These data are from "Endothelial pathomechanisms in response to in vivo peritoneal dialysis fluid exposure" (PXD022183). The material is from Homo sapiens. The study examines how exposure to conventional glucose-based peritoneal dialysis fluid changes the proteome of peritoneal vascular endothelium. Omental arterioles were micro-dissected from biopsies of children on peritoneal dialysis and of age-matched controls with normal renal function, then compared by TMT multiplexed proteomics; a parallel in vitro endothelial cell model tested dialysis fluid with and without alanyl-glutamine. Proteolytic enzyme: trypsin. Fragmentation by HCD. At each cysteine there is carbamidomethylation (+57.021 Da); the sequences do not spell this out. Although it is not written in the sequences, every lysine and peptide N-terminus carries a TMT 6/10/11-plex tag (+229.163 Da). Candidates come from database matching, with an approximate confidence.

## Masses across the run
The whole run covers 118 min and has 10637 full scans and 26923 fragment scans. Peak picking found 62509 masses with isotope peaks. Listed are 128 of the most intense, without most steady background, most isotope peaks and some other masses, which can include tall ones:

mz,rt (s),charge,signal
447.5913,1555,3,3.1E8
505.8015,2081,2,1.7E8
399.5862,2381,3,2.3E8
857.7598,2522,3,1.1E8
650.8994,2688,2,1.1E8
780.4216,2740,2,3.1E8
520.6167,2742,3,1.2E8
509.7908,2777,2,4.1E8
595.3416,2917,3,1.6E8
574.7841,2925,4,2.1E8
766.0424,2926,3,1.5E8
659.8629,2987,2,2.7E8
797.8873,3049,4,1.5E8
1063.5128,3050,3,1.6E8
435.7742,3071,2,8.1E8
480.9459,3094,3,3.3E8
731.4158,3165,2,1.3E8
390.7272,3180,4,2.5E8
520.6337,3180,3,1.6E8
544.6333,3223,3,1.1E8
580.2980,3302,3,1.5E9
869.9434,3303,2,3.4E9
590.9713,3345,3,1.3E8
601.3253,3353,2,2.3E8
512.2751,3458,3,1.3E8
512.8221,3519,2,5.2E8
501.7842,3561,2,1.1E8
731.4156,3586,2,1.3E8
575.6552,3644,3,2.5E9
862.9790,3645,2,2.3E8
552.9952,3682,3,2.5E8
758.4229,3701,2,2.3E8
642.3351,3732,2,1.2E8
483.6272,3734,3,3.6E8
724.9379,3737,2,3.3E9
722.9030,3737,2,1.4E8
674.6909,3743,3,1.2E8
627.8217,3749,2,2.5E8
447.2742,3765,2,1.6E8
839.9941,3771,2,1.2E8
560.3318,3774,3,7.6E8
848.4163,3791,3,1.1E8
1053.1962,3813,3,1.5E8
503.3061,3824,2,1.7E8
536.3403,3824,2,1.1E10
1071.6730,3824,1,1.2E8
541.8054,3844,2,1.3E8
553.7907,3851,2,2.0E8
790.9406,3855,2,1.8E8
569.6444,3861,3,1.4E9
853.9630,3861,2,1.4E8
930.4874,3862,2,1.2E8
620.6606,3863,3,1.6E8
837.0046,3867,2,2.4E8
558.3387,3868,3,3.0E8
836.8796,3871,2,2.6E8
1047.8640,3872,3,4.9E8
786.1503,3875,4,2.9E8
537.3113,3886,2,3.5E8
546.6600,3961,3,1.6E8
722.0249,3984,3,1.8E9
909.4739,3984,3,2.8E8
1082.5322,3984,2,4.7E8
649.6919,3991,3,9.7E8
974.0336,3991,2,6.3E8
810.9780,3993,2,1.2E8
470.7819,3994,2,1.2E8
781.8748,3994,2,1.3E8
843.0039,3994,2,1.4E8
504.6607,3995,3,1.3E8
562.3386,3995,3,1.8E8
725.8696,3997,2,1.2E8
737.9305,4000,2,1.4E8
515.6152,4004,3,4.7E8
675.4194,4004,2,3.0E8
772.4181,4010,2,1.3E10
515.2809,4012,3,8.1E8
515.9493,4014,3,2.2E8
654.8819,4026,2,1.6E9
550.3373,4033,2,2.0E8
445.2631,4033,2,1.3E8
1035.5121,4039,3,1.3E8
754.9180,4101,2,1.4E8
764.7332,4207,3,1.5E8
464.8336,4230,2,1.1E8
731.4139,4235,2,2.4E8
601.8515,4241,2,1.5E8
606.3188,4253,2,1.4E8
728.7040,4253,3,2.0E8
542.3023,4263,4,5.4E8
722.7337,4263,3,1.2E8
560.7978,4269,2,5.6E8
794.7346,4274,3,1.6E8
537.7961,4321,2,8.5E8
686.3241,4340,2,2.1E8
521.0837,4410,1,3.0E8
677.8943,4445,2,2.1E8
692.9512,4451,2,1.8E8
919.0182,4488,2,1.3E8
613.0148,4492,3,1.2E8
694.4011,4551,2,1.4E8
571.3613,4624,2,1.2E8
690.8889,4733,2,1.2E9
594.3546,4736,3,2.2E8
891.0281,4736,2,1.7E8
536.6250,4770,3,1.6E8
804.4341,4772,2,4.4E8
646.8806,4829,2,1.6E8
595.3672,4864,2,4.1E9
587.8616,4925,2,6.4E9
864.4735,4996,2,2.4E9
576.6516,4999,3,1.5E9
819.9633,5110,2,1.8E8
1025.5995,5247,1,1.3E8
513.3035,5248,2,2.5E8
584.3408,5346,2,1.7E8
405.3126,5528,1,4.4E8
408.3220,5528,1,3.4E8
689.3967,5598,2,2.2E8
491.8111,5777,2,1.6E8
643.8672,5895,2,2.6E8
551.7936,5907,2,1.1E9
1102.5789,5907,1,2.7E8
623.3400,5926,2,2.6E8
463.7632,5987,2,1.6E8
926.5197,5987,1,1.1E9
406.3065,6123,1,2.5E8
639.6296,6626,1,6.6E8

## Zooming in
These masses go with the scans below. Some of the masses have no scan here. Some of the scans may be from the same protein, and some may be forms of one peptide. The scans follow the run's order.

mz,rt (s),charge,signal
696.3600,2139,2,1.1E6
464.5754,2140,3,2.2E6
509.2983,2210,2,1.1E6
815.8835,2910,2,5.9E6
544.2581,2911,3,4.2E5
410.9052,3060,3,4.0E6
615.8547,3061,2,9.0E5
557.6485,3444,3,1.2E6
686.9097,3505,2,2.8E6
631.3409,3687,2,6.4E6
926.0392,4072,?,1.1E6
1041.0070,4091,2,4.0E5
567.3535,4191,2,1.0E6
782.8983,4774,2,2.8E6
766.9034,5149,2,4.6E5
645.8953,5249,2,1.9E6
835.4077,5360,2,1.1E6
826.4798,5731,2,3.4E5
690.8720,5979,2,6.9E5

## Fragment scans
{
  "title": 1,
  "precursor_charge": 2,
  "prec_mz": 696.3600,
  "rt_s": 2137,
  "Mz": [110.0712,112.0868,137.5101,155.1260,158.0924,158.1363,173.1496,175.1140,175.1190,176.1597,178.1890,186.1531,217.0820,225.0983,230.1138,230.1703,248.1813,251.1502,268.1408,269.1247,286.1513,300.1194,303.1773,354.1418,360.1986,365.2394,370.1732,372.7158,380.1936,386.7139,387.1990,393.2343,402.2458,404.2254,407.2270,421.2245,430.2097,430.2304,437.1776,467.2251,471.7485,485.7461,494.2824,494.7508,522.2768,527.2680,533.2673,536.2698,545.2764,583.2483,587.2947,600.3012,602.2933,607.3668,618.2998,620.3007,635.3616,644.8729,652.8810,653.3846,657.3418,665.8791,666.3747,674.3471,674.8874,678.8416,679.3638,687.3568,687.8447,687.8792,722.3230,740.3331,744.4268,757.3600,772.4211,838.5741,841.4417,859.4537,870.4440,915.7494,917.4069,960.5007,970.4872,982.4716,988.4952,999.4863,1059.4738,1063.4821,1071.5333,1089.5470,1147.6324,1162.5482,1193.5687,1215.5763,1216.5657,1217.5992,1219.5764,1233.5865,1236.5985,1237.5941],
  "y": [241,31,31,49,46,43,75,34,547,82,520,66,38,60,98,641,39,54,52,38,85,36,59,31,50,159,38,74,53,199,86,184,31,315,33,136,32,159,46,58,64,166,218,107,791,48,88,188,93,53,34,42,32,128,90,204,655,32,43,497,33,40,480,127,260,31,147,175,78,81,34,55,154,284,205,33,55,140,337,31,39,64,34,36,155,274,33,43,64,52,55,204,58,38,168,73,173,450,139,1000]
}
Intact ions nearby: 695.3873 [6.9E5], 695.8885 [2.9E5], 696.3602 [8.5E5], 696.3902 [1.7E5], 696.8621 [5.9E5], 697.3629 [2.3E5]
What it could be:
* YELHSETQR 99%
Source protein: Laminin subunit alpha-5 (LAMA5, O15230)
What each peak is: imm(H) (110.0712), imm(R-NH3) (112.0868), y1-NH3 (158.0924), y1 (175.1190), int(SE) (217.0820), int(HS) (225.0983), int(TQ) (230.1138), intact tag (230.1703), int(LH) (251.1502), y2-NH3 (286.1513), y2 (303.1773), int(HSE) (354.1418), a1 (365.2394), int(ELH) (380.1936), b4(2+) (386.7139), y3-NH3 (387.1990), b1 (393.2343), y3 (404.2254), b5-H2O(2+) (421.2245), b5(2+) (430.2304), int(ELHS) (467.2251), b6-H2O(2+) (485.7461), a2 (494.2824), b6(2+) (494.7508), b2 (522.2768), y4 (533.2673), b7-H2O(2+) (536.2698), b7(2+) (545.2764), b8-H2O(2+) (600.3012), y5-H2O (602.2933), a3 (607.3668), y5 (620.3007), b3 (635.3616), precursor-H2O(2+) (687.3568), precursor-NH3(2+) (687.8447), y6-NH3 (740.3331), a4 (744.4268), y6 (757.3600), b4 (772.4211), b5-H2O (841.4417), b5 (859.4537), y7 (870.4440), a6 (960.5007), b6-H2O (970.4872), b6 (988.4952), y8 (999.4863), b7-H2O (1071.5333), b7 (1089.5470), b8 (1217.5992)

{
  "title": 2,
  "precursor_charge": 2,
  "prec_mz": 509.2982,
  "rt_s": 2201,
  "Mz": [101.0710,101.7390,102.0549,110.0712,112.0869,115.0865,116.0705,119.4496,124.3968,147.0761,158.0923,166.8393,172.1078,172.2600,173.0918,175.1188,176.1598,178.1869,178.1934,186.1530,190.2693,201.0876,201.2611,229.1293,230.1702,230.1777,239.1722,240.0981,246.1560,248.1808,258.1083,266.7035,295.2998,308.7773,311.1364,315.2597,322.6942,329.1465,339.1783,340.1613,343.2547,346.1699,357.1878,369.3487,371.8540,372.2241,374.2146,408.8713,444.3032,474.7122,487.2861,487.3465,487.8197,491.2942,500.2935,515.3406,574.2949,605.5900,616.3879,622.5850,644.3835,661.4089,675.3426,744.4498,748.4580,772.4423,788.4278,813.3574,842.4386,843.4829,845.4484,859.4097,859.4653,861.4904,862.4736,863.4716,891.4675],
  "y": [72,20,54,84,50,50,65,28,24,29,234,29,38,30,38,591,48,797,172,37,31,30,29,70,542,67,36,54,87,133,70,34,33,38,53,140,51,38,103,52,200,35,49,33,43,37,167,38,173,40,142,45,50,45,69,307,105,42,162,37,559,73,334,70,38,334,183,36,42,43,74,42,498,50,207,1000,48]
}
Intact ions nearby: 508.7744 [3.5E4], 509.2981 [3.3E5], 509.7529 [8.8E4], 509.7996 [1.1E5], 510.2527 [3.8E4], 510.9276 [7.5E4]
What it could be:
* LTAEQAR 95%
Source protein: Laminin subunit alpha-5 (LAMA5, O15230)
What each peak is: imm(Q) (101.0710), imm(E) (102.0549), imm(R-NH3) (112.0869), y1-NH3 (158.0923), y1 (175.1188), y2-NH3 (229.1293), intact tag (230.1702), y2 (246.1560), int(AEQ-H2O) (311.1364), a1 (315.2597), int(AEQ) (329.1465), b1 (343.2547), y3-NH3 (357.1878), y3 (374.2146), b2 (444.3032), a3 (487.3465), precursor-H2O(2+) (500.2935), b3 (515.3406), y5 (574.2949), a4 (616.3879), b4 (644.3835), y6 (675.3426), a5 (744.4498), b5 (772.4423), b6 (843.4829)

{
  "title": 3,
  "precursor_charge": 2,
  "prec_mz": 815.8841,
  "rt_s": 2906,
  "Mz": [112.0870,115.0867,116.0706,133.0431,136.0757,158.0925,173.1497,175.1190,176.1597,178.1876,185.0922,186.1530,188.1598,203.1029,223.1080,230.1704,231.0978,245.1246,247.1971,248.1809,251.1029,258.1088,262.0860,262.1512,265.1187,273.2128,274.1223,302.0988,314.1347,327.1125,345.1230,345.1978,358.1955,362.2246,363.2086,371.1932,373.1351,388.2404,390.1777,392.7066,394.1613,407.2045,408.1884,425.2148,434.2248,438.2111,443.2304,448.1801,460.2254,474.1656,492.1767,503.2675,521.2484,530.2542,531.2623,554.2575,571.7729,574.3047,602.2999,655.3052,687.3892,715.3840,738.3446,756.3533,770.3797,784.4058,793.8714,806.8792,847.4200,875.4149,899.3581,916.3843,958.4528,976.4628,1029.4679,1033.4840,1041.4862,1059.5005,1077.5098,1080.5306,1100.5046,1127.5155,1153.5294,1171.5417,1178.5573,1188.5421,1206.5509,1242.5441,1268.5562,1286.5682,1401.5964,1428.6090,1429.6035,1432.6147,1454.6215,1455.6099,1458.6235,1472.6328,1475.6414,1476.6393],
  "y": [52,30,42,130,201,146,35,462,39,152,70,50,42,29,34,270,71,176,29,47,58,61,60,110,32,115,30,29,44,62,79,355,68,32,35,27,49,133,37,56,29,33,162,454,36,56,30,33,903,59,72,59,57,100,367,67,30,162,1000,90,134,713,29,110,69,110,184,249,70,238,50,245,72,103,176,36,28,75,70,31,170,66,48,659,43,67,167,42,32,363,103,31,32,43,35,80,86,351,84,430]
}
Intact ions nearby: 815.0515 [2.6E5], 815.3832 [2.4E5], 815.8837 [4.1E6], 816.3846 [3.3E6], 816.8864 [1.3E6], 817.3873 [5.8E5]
What it could be:
* DDAAICTTEYSR 99%
Source protein: Laminin subunit alpha-5 (LAMA5, O15230)
What each peak is: imm(R-NH3) (112.0870), imm(C(cam)) (133.0431), imm(Y) (136.0757), y1-NH3 (158.0925), y1 (175.1190), int(TT-H2O) (185.0922), int(TT) (203.1029), int(YS-CO) (223.1080), intact tag (230.1704), int(TE) (231.0978), y2-NH3 (245.1246), int(YS) (251.1029), int(DAA) (258.1088), int(CT) (262.0860), y2 (262.1512), int(IC) (274.1223), b1 (345.1978), int(DAAI) (371.1932), int(TEY) (394.1613), y3-H2O (407.2045), y3-NH3 (408.1884), y3 (425.2148), b2 (460.2254), int(CTTE) (492.1767), a3 (503.2675), b3 (531.2623), y4 (554.2575), a4 (574.3047), b4 (602.2999), y5 (655.3052), a5 (687.3892), b5 (715.3840), y6-H2O (738.3446), y6 (756.3533), precursor-H2O(2+) (806.8792), a6 (847.4200), b6 (875.4149), y7-NH3 (899.3581), y7 (916.3843), b7-H2O (958.4528), b7 (976.4628), y8 (1029.4679), b8-H2O (1059.5005), b8 (1077.5098), y9 (1100.5046), y10-H2O (1153.5294), y10 (1171.5417), a9 (1178.5573), b9-H2O (1188.5421), b9 (1206.5509), y11-H2O (1268.5562), y11 (1286.5682)

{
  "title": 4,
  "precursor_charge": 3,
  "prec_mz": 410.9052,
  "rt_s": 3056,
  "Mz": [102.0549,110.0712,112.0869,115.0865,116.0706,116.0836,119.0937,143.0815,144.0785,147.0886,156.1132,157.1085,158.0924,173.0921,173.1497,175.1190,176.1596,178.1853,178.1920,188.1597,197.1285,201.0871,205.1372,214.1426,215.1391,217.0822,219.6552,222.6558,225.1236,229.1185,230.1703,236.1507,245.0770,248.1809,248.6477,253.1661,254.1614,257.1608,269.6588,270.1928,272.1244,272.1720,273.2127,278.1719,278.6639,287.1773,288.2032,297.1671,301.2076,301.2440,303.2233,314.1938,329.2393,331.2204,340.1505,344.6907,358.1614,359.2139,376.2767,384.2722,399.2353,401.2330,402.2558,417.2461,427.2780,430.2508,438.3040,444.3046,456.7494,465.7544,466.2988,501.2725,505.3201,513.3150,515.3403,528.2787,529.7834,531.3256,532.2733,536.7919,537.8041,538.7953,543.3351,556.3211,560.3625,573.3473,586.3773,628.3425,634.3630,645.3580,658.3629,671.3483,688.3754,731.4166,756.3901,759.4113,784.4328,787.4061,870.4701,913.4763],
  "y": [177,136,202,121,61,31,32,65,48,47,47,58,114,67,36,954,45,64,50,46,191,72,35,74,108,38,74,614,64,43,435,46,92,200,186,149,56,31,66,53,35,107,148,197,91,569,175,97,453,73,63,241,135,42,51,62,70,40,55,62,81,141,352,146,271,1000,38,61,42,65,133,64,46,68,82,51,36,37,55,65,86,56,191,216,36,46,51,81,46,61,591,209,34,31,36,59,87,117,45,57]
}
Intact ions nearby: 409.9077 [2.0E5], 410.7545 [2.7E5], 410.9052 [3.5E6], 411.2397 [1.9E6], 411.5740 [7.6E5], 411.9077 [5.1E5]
What it could be:
* AELDELRR 99%
Source protein: Huntingtin-interacting protein 1 (HIP1, O00291)
What each peak is: imm(E) (102.0549), imm(R-NH3) (112.0869), y1-H2O (157.1085), y1-NH3 (158.0924), y1 (175.1190), y3-NH3(2+) (214.1426), int(DE-CO) (217.0822), y3(2+) (222.6558), int(LD) (229.1185), intact tag (230.1703), int(DE) (245.0770), int(LR) (270.1928), a1 (273.2127), y4-H2O(2+) (278.1719), y4-NH3(2+) (278.6639), y4(2+) (287.1773), b1 (301.2076), y2-NH3 (314.1938), y2 (331.2204), int(ELD-H2O) (340.1505), y5(2+) (344.6907), int(ELD) (358.1614), int(ELR) (399.2353), y6(2+) (401.2330), a2 (402.2558), y3-NH3 (427.2780), b2 (430.2508), y3 (444.3046), y7-H2O(2+) (456.7494), y7(2+) (465.7544), a3 (515.3403), b3 (543.3351), y4-NH3 (556.3211), y4 (573.3473), b4 (658.3629), y5-NH3 (671.3483), y5 (688.3754), a5 (759.4113), y6-NH3 (784.4328), b5 (787.4061), y7-NH3 (913.4763)

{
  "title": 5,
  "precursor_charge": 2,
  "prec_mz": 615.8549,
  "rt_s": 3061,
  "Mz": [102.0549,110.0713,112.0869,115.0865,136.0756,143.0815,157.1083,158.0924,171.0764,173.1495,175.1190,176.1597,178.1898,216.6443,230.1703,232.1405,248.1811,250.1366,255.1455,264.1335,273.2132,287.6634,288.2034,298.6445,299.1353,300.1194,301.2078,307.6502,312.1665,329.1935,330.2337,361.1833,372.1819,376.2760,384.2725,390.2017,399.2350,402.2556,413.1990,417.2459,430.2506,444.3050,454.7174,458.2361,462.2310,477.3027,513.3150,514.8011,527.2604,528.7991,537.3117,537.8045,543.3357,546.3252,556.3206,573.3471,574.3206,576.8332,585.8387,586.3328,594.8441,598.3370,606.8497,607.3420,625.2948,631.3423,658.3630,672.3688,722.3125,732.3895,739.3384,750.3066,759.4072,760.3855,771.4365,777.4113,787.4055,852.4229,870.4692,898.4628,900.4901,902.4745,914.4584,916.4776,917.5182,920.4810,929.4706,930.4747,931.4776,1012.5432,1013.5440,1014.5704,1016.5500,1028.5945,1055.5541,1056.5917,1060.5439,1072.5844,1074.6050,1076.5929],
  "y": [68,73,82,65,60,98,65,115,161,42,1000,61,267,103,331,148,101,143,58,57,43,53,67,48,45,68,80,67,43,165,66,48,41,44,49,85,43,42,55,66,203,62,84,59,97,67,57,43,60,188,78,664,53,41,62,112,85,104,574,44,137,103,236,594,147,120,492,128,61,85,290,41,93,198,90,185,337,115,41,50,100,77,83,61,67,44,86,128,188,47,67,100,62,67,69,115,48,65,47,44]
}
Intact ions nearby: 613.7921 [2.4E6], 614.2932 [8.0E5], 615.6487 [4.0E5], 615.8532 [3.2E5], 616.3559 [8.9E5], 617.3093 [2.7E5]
The same neutral mass as scan 4, in a different charge state and at about the same time. Shared peaks include that scan's b1, b2, b3, b4, b5, y1, y3 and y4.
What it could be:
* AELDELRR 98%
Source protein: Huntingtin-interacting protein 1 (HIP1, O00291)
What each peak is: imm(E) (102.0549), imm(R-NH3) (112.0869), y1-H2O (157.1083), y1-NH3 (158.0924), y1 (175.1190), intact tag (230.1703), a1 (273.2132), b1 (301.2078), int(ELR) (399.2350), a2 (402.2556), b2 (430.2506), y3 (444.3050), b7(2+) (528.7991), b3 (543.3357), y4-NH3 (556.3206), y4 (573.3471), precursor-H2O(2+) (606.8497), precursor-NH3(2+) (607.3420), b4 (658.3630), a5 (759.4072), b5 (787.4055), b6 (900.4901), a7 (1028.5945), b7 (1056.5917)

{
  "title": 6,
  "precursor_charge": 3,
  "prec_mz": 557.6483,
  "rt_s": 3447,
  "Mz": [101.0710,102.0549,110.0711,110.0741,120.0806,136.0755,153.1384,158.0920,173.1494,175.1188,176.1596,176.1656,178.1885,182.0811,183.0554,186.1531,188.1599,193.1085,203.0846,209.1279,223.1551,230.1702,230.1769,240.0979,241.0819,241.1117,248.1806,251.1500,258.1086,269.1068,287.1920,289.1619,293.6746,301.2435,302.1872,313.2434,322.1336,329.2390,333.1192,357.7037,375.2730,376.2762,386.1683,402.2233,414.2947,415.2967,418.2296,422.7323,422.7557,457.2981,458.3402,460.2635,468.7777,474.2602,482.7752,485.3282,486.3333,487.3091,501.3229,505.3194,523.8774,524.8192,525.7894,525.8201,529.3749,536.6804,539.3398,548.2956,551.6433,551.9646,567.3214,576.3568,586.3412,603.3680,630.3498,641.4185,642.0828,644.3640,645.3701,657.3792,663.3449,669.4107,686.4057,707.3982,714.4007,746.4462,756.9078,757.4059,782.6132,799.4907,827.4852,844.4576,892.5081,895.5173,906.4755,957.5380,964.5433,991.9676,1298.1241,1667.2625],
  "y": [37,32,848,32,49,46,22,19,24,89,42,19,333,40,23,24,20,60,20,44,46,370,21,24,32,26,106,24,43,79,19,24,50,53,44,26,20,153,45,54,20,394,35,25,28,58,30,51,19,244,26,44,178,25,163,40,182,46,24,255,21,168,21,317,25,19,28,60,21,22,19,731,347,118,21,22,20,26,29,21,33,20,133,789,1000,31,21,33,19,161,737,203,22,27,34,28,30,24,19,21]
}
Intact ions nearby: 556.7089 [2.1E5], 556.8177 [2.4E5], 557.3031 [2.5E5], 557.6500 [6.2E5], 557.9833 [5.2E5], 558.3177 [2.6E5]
What it could be:
* VQEQLHMAEK 99%
Source protein: Leucine zipper transcription factor-like protein 1 (LZTFL1, Q9NQ48)
What each peak is: imm(Q) (101.0710), imm(E) (102.0549), imm(H) (110.0711), int(MA) (203.0846), int(LH-CO) (223.1551), intact tag (230.1702), int(QE-H2O) (240.0979), int(HM-CO) (241.1117), int(LH) (251.1500), int(QE) (258.1086), int(HM) (269.1068), a1 (301.2435), b1 (329.2390), y1 (376.2762), int(QEQ) (386.1683), y5(2+) (422.7323), b2 (457.2981), b6-NH3(2+) (474.2602), b6(2+) (482.7752), y2-H2O (487.3091), y2 (505.3194), b7(2+) (548.2956), precursor-H2O(3+) (551.6433), y3 (576.3568), b3 (586.3412), y9-NH3(2+) (663.3449), a4 (686.4057), y4 (707.3982), b4 (714.4007), a5 (799.4907), b5 (827.4852), y5 (844.4576), y6 (957.5380), b6 (964.5433)

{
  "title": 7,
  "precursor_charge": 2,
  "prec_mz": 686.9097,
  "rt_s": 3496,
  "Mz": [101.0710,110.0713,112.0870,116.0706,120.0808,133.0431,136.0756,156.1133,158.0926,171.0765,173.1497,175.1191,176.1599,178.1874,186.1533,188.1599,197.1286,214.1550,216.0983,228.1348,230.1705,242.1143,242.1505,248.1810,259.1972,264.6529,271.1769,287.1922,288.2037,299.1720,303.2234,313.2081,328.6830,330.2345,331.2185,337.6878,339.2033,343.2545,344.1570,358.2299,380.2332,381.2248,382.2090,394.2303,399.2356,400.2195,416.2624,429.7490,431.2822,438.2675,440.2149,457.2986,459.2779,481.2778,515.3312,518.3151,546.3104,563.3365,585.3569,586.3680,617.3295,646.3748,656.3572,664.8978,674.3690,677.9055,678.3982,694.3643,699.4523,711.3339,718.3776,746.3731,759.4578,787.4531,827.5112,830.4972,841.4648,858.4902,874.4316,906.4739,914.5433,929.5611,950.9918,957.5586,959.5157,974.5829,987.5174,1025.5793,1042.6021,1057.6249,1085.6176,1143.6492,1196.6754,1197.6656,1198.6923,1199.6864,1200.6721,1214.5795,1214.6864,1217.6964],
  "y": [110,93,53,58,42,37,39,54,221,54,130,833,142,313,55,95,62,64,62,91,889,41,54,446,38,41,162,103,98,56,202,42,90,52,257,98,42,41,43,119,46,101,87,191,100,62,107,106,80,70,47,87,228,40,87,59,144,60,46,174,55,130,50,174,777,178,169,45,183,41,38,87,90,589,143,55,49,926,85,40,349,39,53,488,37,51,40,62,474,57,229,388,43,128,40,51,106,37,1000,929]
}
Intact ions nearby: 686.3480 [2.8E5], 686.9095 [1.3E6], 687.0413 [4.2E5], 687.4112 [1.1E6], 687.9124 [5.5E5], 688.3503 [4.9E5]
What it could be:
* TQSQLAVQIR 99%
Source protein: Serine protease HTRA2, mitochondrial (HTRA2, O43464)
What each peak is: imm(Q) (101.0710), imm(R-NH3) (112.0870), y1-NH3 (158.0926), y1 (175.1191), int(QL-CO) (214.1550), int(QS) (216.0983), int(VQ) (228.1348), intact tag (230.1705), int(QL) (242.1505), y2-NH3 (271.1769), y2 (288.2037), int(AVQ) (299.1720), a1 (303.2234), b1 (331.2185), int(QSQ) (344.1570), y3-NH3 (399.2356), int(SQLA) (400.2195), y3 (416.2624), a2 (431.2822), b2 (459.2779), y4 (515.3312), a3 (518.3151), b3 (546.3104), y5 (586.3680), a4 (646.3748), b4-H2O (656.3572), b4 (674.3690), precursor-H2O(2+) (677.9055), precursor-NH3(2+) (678.3982), y6 (699.4523), a5 (759.4578), b5 (787.4531), y7 (827.5112), a6 (830.4972), b6-NH3 (841.4648), b6 (858.4902), y8 (914.5433), a7 (929.5611), b7 (957.5586), y9-NH3 (1025.5793), y9 (1042.6021), a8 (1057.6249), b8 (1085.6176), b9 (1198.6923), b9+i (1199.6864)

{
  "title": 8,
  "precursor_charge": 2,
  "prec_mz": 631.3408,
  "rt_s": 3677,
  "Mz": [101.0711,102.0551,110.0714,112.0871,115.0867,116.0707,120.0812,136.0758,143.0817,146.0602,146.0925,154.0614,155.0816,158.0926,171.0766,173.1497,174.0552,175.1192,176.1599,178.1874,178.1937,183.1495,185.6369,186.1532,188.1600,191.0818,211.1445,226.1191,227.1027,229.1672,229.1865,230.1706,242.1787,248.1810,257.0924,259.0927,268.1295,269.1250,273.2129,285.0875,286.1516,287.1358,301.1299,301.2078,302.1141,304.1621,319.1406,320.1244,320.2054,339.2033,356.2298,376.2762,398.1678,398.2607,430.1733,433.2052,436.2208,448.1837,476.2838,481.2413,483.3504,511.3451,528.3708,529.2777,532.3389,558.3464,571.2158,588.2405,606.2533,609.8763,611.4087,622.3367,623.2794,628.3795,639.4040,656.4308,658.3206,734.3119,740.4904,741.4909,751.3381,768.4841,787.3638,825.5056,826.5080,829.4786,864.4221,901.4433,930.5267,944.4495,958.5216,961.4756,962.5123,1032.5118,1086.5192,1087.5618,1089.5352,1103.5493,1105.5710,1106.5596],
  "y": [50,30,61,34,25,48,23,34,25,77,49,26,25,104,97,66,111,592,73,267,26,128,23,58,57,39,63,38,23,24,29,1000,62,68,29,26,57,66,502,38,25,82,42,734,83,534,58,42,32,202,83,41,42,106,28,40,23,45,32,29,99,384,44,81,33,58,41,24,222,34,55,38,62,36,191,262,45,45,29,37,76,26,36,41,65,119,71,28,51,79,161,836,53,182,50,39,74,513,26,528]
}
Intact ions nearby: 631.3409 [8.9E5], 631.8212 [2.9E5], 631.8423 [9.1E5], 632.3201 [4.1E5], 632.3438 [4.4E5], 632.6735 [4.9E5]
What it could be:
* APIQW(+3.99)EER 90%
Source protein: Isocitrate dehydrogenase [NAD] subunit alpha, mitochondrial (IDH3A, P50213)
What each peak is: imm(Q) (101.0711), imm(E) (102.0551), imm(R-NH3) (112.0871), y1-NH3 (158.0926), y1 (175.1192), int(PI-CO) (183.1495), int(PI) (211.1445), intact tag (230.1706), int(EE) (259.0927), a1 (273.2129), y2-H2O (286.1516), y2-NH3 (287.1358), b1 (301.2078), int(W(+3.99)E-H2O) (302.1141), y2 (304.1621), int(QW(+3.99)) (319.1406), int(W(+3.99)E) (320.1244), int(PIQ) (339.2033), b2 (398.2607), int(QW(+3.99)E-H2O) (430.1733), y3 (433.2052), int(QW(+3.99)E) (448.1837), y7(2+) (481.2413), a3 (483.3504), b3 (511.3451), int(PIQW(+3.99)) (529.2777), y4-NH3 (606.2533), a4 (611.4087), precursor-H2O(2+) (622.3367), y4 (623.2794), b4 (639.4040), int(PIQW(+3.99)E) (658.3206), y5-NH3 (734.3119), y5 (751.3381), int(PIQW(+3.99)EE) (787.3638), b5 (829.4786), y6 (864.4221), a6 (930.5267), y7-NH3 (944.4495), b6 (958.5216), y7 (961.4756), b7 (1087.5618)

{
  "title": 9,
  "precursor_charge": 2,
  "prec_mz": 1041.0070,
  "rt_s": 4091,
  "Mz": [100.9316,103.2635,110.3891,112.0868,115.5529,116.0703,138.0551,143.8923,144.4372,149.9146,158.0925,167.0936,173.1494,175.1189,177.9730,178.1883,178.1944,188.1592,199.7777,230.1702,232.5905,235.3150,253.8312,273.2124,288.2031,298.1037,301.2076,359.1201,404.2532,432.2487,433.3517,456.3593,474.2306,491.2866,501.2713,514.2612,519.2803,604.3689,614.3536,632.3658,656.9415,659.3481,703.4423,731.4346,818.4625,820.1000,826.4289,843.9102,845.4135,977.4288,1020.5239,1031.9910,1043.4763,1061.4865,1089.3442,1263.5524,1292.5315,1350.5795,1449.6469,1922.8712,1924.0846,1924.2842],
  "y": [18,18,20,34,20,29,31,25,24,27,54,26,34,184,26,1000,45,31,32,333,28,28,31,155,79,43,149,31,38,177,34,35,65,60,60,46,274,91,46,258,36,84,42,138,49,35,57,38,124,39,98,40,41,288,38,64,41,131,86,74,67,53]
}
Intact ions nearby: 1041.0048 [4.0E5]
What it could be:
* AMSLVSSDSEGEQNELR 99%
Source protein: Inositol 1,4,5-trisphosphate-gated calcium channel ITPR1 (ITPR1, Q14643)
What each peak is: imm(R-NH3) (112.0868), y1-NH3 (158.0925), y1 (175.1189), intact tag (230.1702), a1 (273.2124), y2 (288.2031), b1 (301.2076), a2 (404.2532), b2 (432.2487), a3 (491.2866), b3-H2O (501.2713), y4-NH3 (514.2612), b3 (519.2803), a4 (604.3689), b4-H2O (614.3536), b4 (632.3658), y5 (659.3481), a5 (703.4423), b5 (731.4346), b6 (818.4625), y7 (845.4135), b8 (1020.5239), precursor-H2O(2+) (1031.9910), y9-H2O (1043.4763), y9 (1061.4865), y11 (1263.5524), y12 (1350.5795), y13 (1449.6469)

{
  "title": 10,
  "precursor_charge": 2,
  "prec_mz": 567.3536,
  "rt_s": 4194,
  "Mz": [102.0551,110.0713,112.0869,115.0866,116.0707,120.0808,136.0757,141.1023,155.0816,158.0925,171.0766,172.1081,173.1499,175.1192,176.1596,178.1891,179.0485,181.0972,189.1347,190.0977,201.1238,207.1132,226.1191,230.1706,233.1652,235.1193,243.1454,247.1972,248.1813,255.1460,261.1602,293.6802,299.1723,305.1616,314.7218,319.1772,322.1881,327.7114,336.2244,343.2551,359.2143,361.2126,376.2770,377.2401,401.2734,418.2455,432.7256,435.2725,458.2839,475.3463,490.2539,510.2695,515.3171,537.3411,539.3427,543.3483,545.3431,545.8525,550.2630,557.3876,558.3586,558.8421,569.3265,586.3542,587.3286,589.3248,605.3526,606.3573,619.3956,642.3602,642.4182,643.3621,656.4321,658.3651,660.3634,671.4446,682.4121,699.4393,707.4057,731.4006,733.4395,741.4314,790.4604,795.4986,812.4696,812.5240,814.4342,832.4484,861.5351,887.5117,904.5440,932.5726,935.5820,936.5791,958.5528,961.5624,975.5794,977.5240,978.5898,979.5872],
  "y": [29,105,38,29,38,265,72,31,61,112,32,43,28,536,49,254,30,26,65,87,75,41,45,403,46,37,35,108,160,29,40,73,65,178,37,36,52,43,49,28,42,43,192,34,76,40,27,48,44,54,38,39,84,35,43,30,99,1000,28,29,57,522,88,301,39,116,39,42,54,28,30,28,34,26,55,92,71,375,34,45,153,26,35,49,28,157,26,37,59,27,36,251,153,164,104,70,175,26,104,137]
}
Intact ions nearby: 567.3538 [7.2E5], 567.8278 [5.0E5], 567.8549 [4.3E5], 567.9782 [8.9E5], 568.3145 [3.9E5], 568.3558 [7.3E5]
What it could be:
* ERAIIFR 98%
Source protein: Stomatin (STOM, P27105)
What each peak is: imm(E) (102.0551), imm(R-NH3) (112.0869), imm(F) (120.0808), y1-NH3 (158.0925), y1 (175.1192), intact tag (230.1706), y2-NH3 (305.1616), y2 (322.1881), b1 (359.2143), y3-NH3 (418.2455), y3 (435.2725), b2 (515.3171), precursor-NH3(2+) (558.8421), b3-NH3 (569.3265), b3 (586.3542), y5 (619.3956), a4 (671.4446), b4-NH3 (682.4121), b4 (699.4393), b5-NH3 (795.4986), b5 (812.5240)

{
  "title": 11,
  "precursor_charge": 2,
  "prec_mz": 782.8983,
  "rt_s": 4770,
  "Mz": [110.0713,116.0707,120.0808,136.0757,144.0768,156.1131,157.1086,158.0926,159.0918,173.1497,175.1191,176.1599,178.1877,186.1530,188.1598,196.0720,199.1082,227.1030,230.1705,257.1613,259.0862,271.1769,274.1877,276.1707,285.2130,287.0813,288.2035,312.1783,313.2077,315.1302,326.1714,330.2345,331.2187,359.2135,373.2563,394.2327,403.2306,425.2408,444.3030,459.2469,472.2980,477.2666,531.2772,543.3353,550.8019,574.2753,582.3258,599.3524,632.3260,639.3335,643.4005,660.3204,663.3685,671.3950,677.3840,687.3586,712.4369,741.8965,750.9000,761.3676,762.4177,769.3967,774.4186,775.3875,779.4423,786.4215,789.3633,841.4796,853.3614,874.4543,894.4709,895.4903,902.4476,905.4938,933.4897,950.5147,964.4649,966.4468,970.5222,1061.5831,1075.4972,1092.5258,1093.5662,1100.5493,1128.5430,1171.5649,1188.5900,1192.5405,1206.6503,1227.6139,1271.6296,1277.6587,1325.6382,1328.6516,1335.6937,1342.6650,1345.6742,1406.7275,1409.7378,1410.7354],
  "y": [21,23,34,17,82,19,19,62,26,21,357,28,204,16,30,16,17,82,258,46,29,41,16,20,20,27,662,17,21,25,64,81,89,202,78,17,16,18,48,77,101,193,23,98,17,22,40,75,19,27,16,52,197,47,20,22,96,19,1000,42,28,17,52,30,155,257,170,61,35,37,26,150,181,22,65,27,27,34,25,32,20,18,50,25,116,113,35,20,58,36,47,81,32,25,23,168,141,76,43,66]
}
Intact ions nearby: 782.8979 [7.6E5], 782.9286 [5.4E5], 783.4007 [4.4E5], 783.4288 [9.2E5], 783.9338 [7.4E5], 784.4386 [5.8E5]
What it could be:
* M(+15.99)W(+31.99)EELPEVVR 40%
Source protein: D-beta-hydroxybutyrate dehydrogenase, mitochondrial (BDH1, Q02338), if the peptide is right
What each peak is: y1-H2O (157.1086), y1-NH3 (158.0926), imm(W) (159.0918), y1 (175.1191), intact tag (230.1705), y2-NH3 (257.1613), y2 (274.1877), y3 (373.2563), b2-CH4SO (531.2772), y5-NH3 (582.3258), y5 (599.3524), b3-CH4SO (660.3204), y6 (712.4369), precursor-CH4SO(2+) (750.9000), b4-CH4SO (789.3633), y7 (841.4796), b4 (853.3614), b5-CH4SO (902.4476), b5 (966.4468), y8 (970.5222), b7-CH4SO (1128.5430), y9-NH3 (1171.5649), y9 (1188.5900), b7 (1192.5405), b8-CH4SO (1227.6139)

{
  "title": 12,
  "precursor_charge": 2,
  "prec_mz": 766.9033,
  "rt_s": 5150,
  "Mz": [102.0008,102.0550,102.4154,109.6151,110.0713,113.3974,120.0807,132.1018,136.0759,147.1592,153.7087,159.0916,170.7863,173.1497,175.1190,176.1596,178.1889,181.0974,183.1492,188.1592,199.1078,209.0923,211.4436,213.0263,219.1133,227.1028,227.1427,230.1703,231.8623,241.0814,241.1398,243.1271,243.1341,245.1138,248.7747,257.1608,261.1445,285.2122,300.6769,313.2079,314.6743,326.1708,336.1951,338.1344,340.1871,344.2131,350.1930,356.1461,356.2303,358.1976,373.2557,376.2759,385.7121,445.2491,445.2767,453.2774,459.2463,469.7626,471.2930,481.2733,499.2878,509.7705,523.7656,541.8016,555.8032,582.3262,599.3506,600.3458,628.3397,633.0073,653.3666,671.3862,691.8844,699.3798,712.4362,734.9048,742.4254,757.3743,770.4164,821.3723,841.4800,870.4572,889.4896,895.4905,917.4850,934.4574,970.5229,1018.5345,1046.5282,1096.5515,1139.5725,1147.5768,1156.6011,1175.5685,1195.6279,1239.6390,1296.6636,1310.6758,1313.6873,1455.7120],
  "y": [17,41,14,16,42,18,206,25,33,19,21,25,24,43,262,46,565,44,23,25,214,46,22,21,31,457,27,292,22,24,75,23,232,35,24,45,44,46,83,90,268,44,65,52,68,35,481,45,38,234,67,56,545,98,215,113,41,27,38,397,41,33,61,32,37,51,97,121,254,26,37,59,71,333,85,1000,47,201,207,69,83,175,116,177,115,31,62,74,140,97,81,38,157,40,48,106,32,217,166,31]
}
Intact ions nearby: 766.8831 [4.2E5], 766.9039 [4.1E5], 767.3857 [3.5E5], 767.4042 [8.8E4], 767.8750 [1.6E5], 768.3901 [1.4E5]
What it could be:
* M(+15.99)WEELPEVVR 90%
Source protein: D-beta-hydroxybutyrate dehydrogenase, mitochondrial (BDH1, Q02338)
What each peak is: imm(E) (102.0550), imm(W) (159.0916), y1 (175.1190), intact tag (230.1703), y2-NH3 (257.1608), y3-NH3 (356.2303), y3 (373.2557), b2-CH4SO (499.2878), y5-NH3 (582.3262), y5 (599.3506), y6 (712.4362), precursor-CH4SO(2+) (734.9048), b4-CH4SO (757.3743), b4 (821.3723), y7 (841.4800), b5-CH4SO (870.4572), b5 (934.4574), y8 (970.5229), b7-CH4SO (1096.5515), y9-NH3 (1139.5725), y9 (1156.6011), b8-CH4SO (1195.6279)

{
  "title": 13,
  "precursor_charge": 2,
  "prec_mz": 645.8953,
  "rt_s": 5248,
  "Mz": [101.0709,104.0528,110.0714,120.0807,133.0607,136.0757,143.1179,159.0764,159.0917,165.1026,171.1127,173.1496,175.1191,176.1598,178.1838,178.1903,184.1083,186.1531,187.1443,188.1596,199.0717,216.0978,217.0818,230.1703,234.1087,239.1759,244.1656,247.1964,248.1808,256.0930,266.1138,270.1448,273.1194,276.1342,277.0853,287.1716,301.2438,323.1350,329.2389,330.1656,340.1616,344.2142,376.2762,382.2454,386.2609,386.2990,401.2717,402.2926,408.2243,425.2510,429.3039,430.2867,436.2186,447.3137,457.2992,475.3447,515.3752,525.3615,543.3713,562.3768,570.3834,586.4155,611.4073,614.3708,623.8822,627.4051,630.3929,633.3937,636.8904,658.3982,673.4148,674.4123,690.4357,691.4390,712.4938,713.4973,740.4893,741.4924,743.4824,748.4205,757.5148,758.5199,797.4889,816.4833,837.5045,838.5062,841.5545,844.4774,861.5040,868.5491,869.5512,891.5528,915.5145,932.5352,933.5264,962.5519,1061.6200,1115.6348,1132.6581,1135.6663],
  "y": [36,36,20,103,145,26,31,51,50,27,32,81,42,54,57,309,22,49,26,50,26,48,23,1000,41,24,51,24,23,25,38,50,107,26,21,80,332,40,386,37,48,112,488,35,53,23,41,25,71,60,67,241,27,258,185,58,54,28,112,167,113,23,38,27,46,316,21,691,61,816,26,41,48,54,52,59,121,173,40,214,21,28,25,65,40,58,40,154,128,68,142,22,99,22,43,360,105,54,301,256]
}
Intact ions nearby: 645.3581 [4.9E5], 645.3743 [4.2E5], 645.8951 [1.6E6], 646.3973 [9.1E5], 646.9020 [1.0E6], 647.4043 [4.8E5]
What it could be:
* VTLDWAK 99%
Source protein: Nucleolin (NCL, P19338)
What each peak is: imm(W) (159.0917), intact tag (230.1703), a1 (301.2438), b1 (329.2389), int(TLD) (330.1656), y1 (376.2762), a2 (402.2926), y2-H2O (429.3039), b2 (430.2867), y2 (447.3137), a3 (515.3752), b3-H2O (525.3615), b3 (543.3713), y3 (633.3937), precursor-H2O(2+) (636.8904), b4 (658.3982), y4 (748.4205), a5 (816.4833), b5 (844.4774), y5 (861.5040), b6 (915.5145), y6 (962.5519)

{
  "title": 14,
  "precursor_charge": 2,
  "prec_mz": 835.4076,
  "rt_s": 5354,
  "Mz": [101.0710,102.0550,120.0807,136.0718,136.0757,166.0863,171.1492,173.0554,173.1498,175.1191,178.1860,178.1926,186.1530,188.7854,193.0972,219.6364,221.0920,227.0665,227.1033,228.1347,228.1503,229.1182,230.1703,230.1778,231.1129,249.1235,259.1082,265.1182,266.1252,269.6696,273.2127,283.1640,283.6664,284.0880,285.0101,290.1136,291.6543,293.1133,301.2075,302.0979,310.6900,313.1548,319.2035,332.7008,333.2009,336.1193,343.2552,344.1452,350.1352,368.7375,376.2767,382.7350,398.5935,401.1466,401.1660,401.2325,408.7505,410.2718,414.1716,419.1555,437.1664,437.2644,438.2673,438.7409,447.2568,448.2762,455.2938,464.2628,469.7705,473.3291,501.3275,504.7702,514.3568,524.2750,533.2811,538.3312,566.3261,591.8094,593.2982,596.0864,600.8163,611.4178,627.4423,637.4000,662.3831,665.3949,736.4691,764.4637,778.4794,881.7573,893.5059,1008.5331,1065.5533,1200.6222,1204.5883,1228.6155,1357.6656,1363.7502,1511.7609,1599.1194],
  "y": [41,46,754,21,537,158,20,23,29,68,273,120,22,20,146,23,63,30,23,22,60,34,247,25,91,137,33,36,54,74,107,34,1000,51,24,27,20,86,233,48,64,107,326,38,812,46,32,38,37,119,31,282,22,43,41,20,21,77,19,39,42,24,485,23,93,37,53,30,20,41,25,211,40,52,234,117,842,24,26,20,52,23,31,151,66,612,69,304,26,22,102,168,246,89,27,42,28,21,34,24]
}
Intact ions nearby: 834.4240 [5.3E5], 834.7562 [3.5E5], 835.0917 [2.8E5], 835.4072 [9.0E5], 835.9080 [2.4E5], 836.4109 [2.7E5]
What it could be:
* AHQVVEDGYEFF 99%
Source protein: Serine/threonine-protein phosphatase PP1-alpha catalytic subunit (PPP1CA, P62136) (or a close relative)
What each peak is: imm(Q) (101.0710), imm(E) (102.0550), imm(F) (120.0807), imm(Y) (136.0757), y1 (166.0863), int(DG) (173.0554), int(GY-CO) (193.0972), int(GY) (221.0920), int(QV) (228.1347), int(VE) (229.1182), intact tag (230.1703), int(YE-CO) (265.1182), int(HQ) (266.1252), a1 (273.2127), int(EDG-H2O) (284.0880), int(YE) (293.1133), b1 (301.2075), int(EDG) (302.0979), y2 (313.1548), int(DGY) (336.1193), int(VED) (344.1452), int(GYE) (350.1352), int(VEDG) (401.1660), a2 (410.2718), b2 (438.2673), b6-NH3(2+) (438.7409), b6(2+) (447.2568), int(HQVV) (464.2628), b7(2+) (504.7702), b8-H2O(2+) (524.2750), b8(2+) (533.2811), a3 (538.3312), b3 (566.3261), a4 (637.4000), b4 (665.3949), a5 (736.4691), b5 (764.4637), b6 (893.5059), b7 (1008.5331), b8 (1065.5533), a9 (1200.6222), b9 (1228.6155), b10 (1357.6656)

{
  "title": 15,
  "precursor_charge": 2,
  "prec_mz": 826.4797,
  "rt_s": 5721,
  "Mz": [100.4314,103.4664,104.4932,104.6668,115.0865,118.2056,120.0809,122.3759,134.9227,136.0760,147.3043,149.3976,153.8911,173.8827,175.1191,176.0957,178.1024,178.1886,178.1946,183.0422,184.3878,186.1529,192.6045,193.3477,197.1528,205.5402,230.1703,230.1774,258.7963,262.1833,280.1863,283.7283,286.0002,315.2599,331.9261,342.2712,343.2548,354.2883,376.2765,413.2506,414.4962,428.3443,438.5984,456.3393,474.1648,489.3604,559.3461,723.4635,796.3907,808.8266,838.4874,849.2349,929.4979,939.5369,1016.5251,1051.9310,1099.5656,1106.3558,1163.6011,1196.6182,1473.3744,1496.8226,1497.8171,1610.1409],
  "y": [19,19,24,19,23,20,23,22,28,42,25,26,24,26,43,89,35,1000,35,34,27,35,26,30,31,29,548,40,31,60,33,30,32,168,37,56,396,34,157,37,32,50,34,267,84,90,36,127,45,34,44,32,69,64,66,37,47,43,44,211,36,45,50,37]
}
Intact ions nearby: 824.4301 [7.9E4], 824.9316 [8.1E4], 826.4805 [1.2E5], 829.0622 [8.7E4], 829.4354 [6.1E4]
What it could be:
* ILPCTDSFIK 99%
Source protein: Stomatin (STOM, P27105)
What each peak is: imm(F) (120.0809), intact tag (230.1703), a1 (315.2599), b1 (343.2548), y1 (376.2765), a2 (428.3443), b2 (456.3393), int(PCTD) (474.1648), y2 (489.3604), y4 (723.4635), y5 (838.4874), b6 (929.4979), y6 (939.5369), b7 (1016.5251), y7 (1099.5656), b8 (1163.6011), y8 (1196.6182)

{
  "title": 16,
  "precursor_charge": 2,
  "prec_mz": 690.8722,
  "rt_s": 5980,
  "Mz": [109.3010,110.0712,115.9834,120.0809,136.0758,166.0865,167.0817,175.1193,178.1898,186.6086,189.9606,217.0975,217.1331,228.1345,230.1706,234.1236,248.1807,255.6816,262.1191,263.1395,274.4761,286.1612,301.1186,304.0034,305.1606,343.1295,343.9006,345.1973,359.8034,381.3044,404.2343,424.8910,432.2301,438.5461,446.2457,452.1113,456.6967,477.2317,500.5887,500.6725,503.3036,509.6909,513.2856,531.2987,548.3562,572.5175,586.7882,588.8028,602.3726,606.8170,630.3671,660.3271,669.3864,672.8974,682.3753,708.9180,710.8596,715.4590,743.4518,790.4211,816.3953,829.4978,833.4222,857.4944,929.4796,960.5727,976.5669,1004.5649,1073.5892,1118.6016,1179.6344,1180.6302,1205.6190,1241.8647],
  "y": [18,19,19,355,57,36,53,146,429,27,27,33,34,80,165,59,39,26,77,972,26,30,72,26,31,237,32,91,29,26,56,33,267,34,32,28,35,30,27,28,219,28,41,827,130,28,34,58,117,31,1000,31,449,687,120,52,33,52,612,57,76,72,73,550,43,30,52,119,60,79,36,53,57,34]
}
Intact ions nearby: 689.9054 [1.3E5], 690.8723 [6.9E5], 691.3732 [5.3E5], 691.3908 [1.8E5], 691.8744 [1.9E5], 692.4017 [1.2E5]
What it could be:
* DSVVLNFNPF 99%
Source protein: Carnitine O-palmitoyltransferase 2, mitochondrial (CPT2, P23786)
What each peak is: imm(F) (120.0809), y1 (166.0865), int(LN) (228.1345), intact tag (230.1706), int(NF-CO) (234.1236), int(NF) (262.1191), y2 (263.1395), b1 (345.1973), a2 (404.2343), b2 (432.2301), a3 (503.3036), b3-H2O (513.2856), b3 (531.2987), a4 (602.3726), b4 (630.3671), a5 (715.4590), b5 (743.4518), a6 (829.4978), y7-NH3 (833.4222), b6 (857.4944), a7 (976.5669), b7 (1004.5649), b8 (1118.6016)

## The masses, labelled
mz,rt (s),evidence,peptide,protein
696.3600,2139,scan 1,YELHSETQR,LAMA5
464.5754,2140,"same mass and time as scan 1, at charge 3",YELHSETQR,LAMA5
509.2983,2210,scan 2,LTAEQAR,LAMA5
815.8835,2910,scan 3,DDAAICTTEYSR,LAMA5
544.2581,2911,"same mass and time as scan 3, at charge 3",DDAAICTTEYSR,LAMA5
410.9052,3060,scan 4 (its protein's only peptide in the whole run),AELDELRR,HIP1 (rests on one peptide)
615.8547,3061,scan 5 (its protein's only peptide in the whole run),AELDELRR,HIP1 (rests on one peptide)
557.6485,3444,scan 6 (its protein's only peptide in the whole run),VQEQLHMAEK,LZTFL1 (rests on one peptide)
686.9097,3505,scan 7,TQSQLAVQIR,HTRA2
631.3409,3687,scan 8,APIQW(+3.99)EER,IDH3A
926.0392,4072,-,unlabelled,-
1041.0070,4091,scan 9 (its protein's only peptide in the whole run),AMSLVSSDSEGEQNELR,ITPR1 (rests on one peptide)
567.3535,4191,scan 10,ERAIIFR,STOM
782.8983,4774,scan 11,M(+15.99)W(+31.99)EELPEVVR (only a guess),"BDH1, if the peptide is right"
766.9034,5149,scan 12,M(+15.99)WEELPEVVR,BDH1
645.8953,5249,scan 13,VTLDWAK,NCL
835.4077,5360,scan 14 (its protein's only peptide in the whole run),AHQVVEDGYEFF,PPP1CA (or a close relative) (rests on one peptide)
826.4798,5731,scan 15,ILPCTDSFIK,STOM
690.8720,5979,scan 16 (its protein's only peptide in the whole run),DSVVLNFNPF,CPT2 (rests on one peptide)

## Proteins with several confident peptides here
- Scans 1, 2 and 3: 3 peptides of Laminin subunit alpha-5 (LAMA5, O15230). These scans cover residues 210-221, 1175-1181 and 1714-1722 of its 3695 residues.
- Scans 10 and 15: 2 peptides of Stomatin (STOM, P27105). These scans cover residues 61-67 and 84-93 of its 288 residues.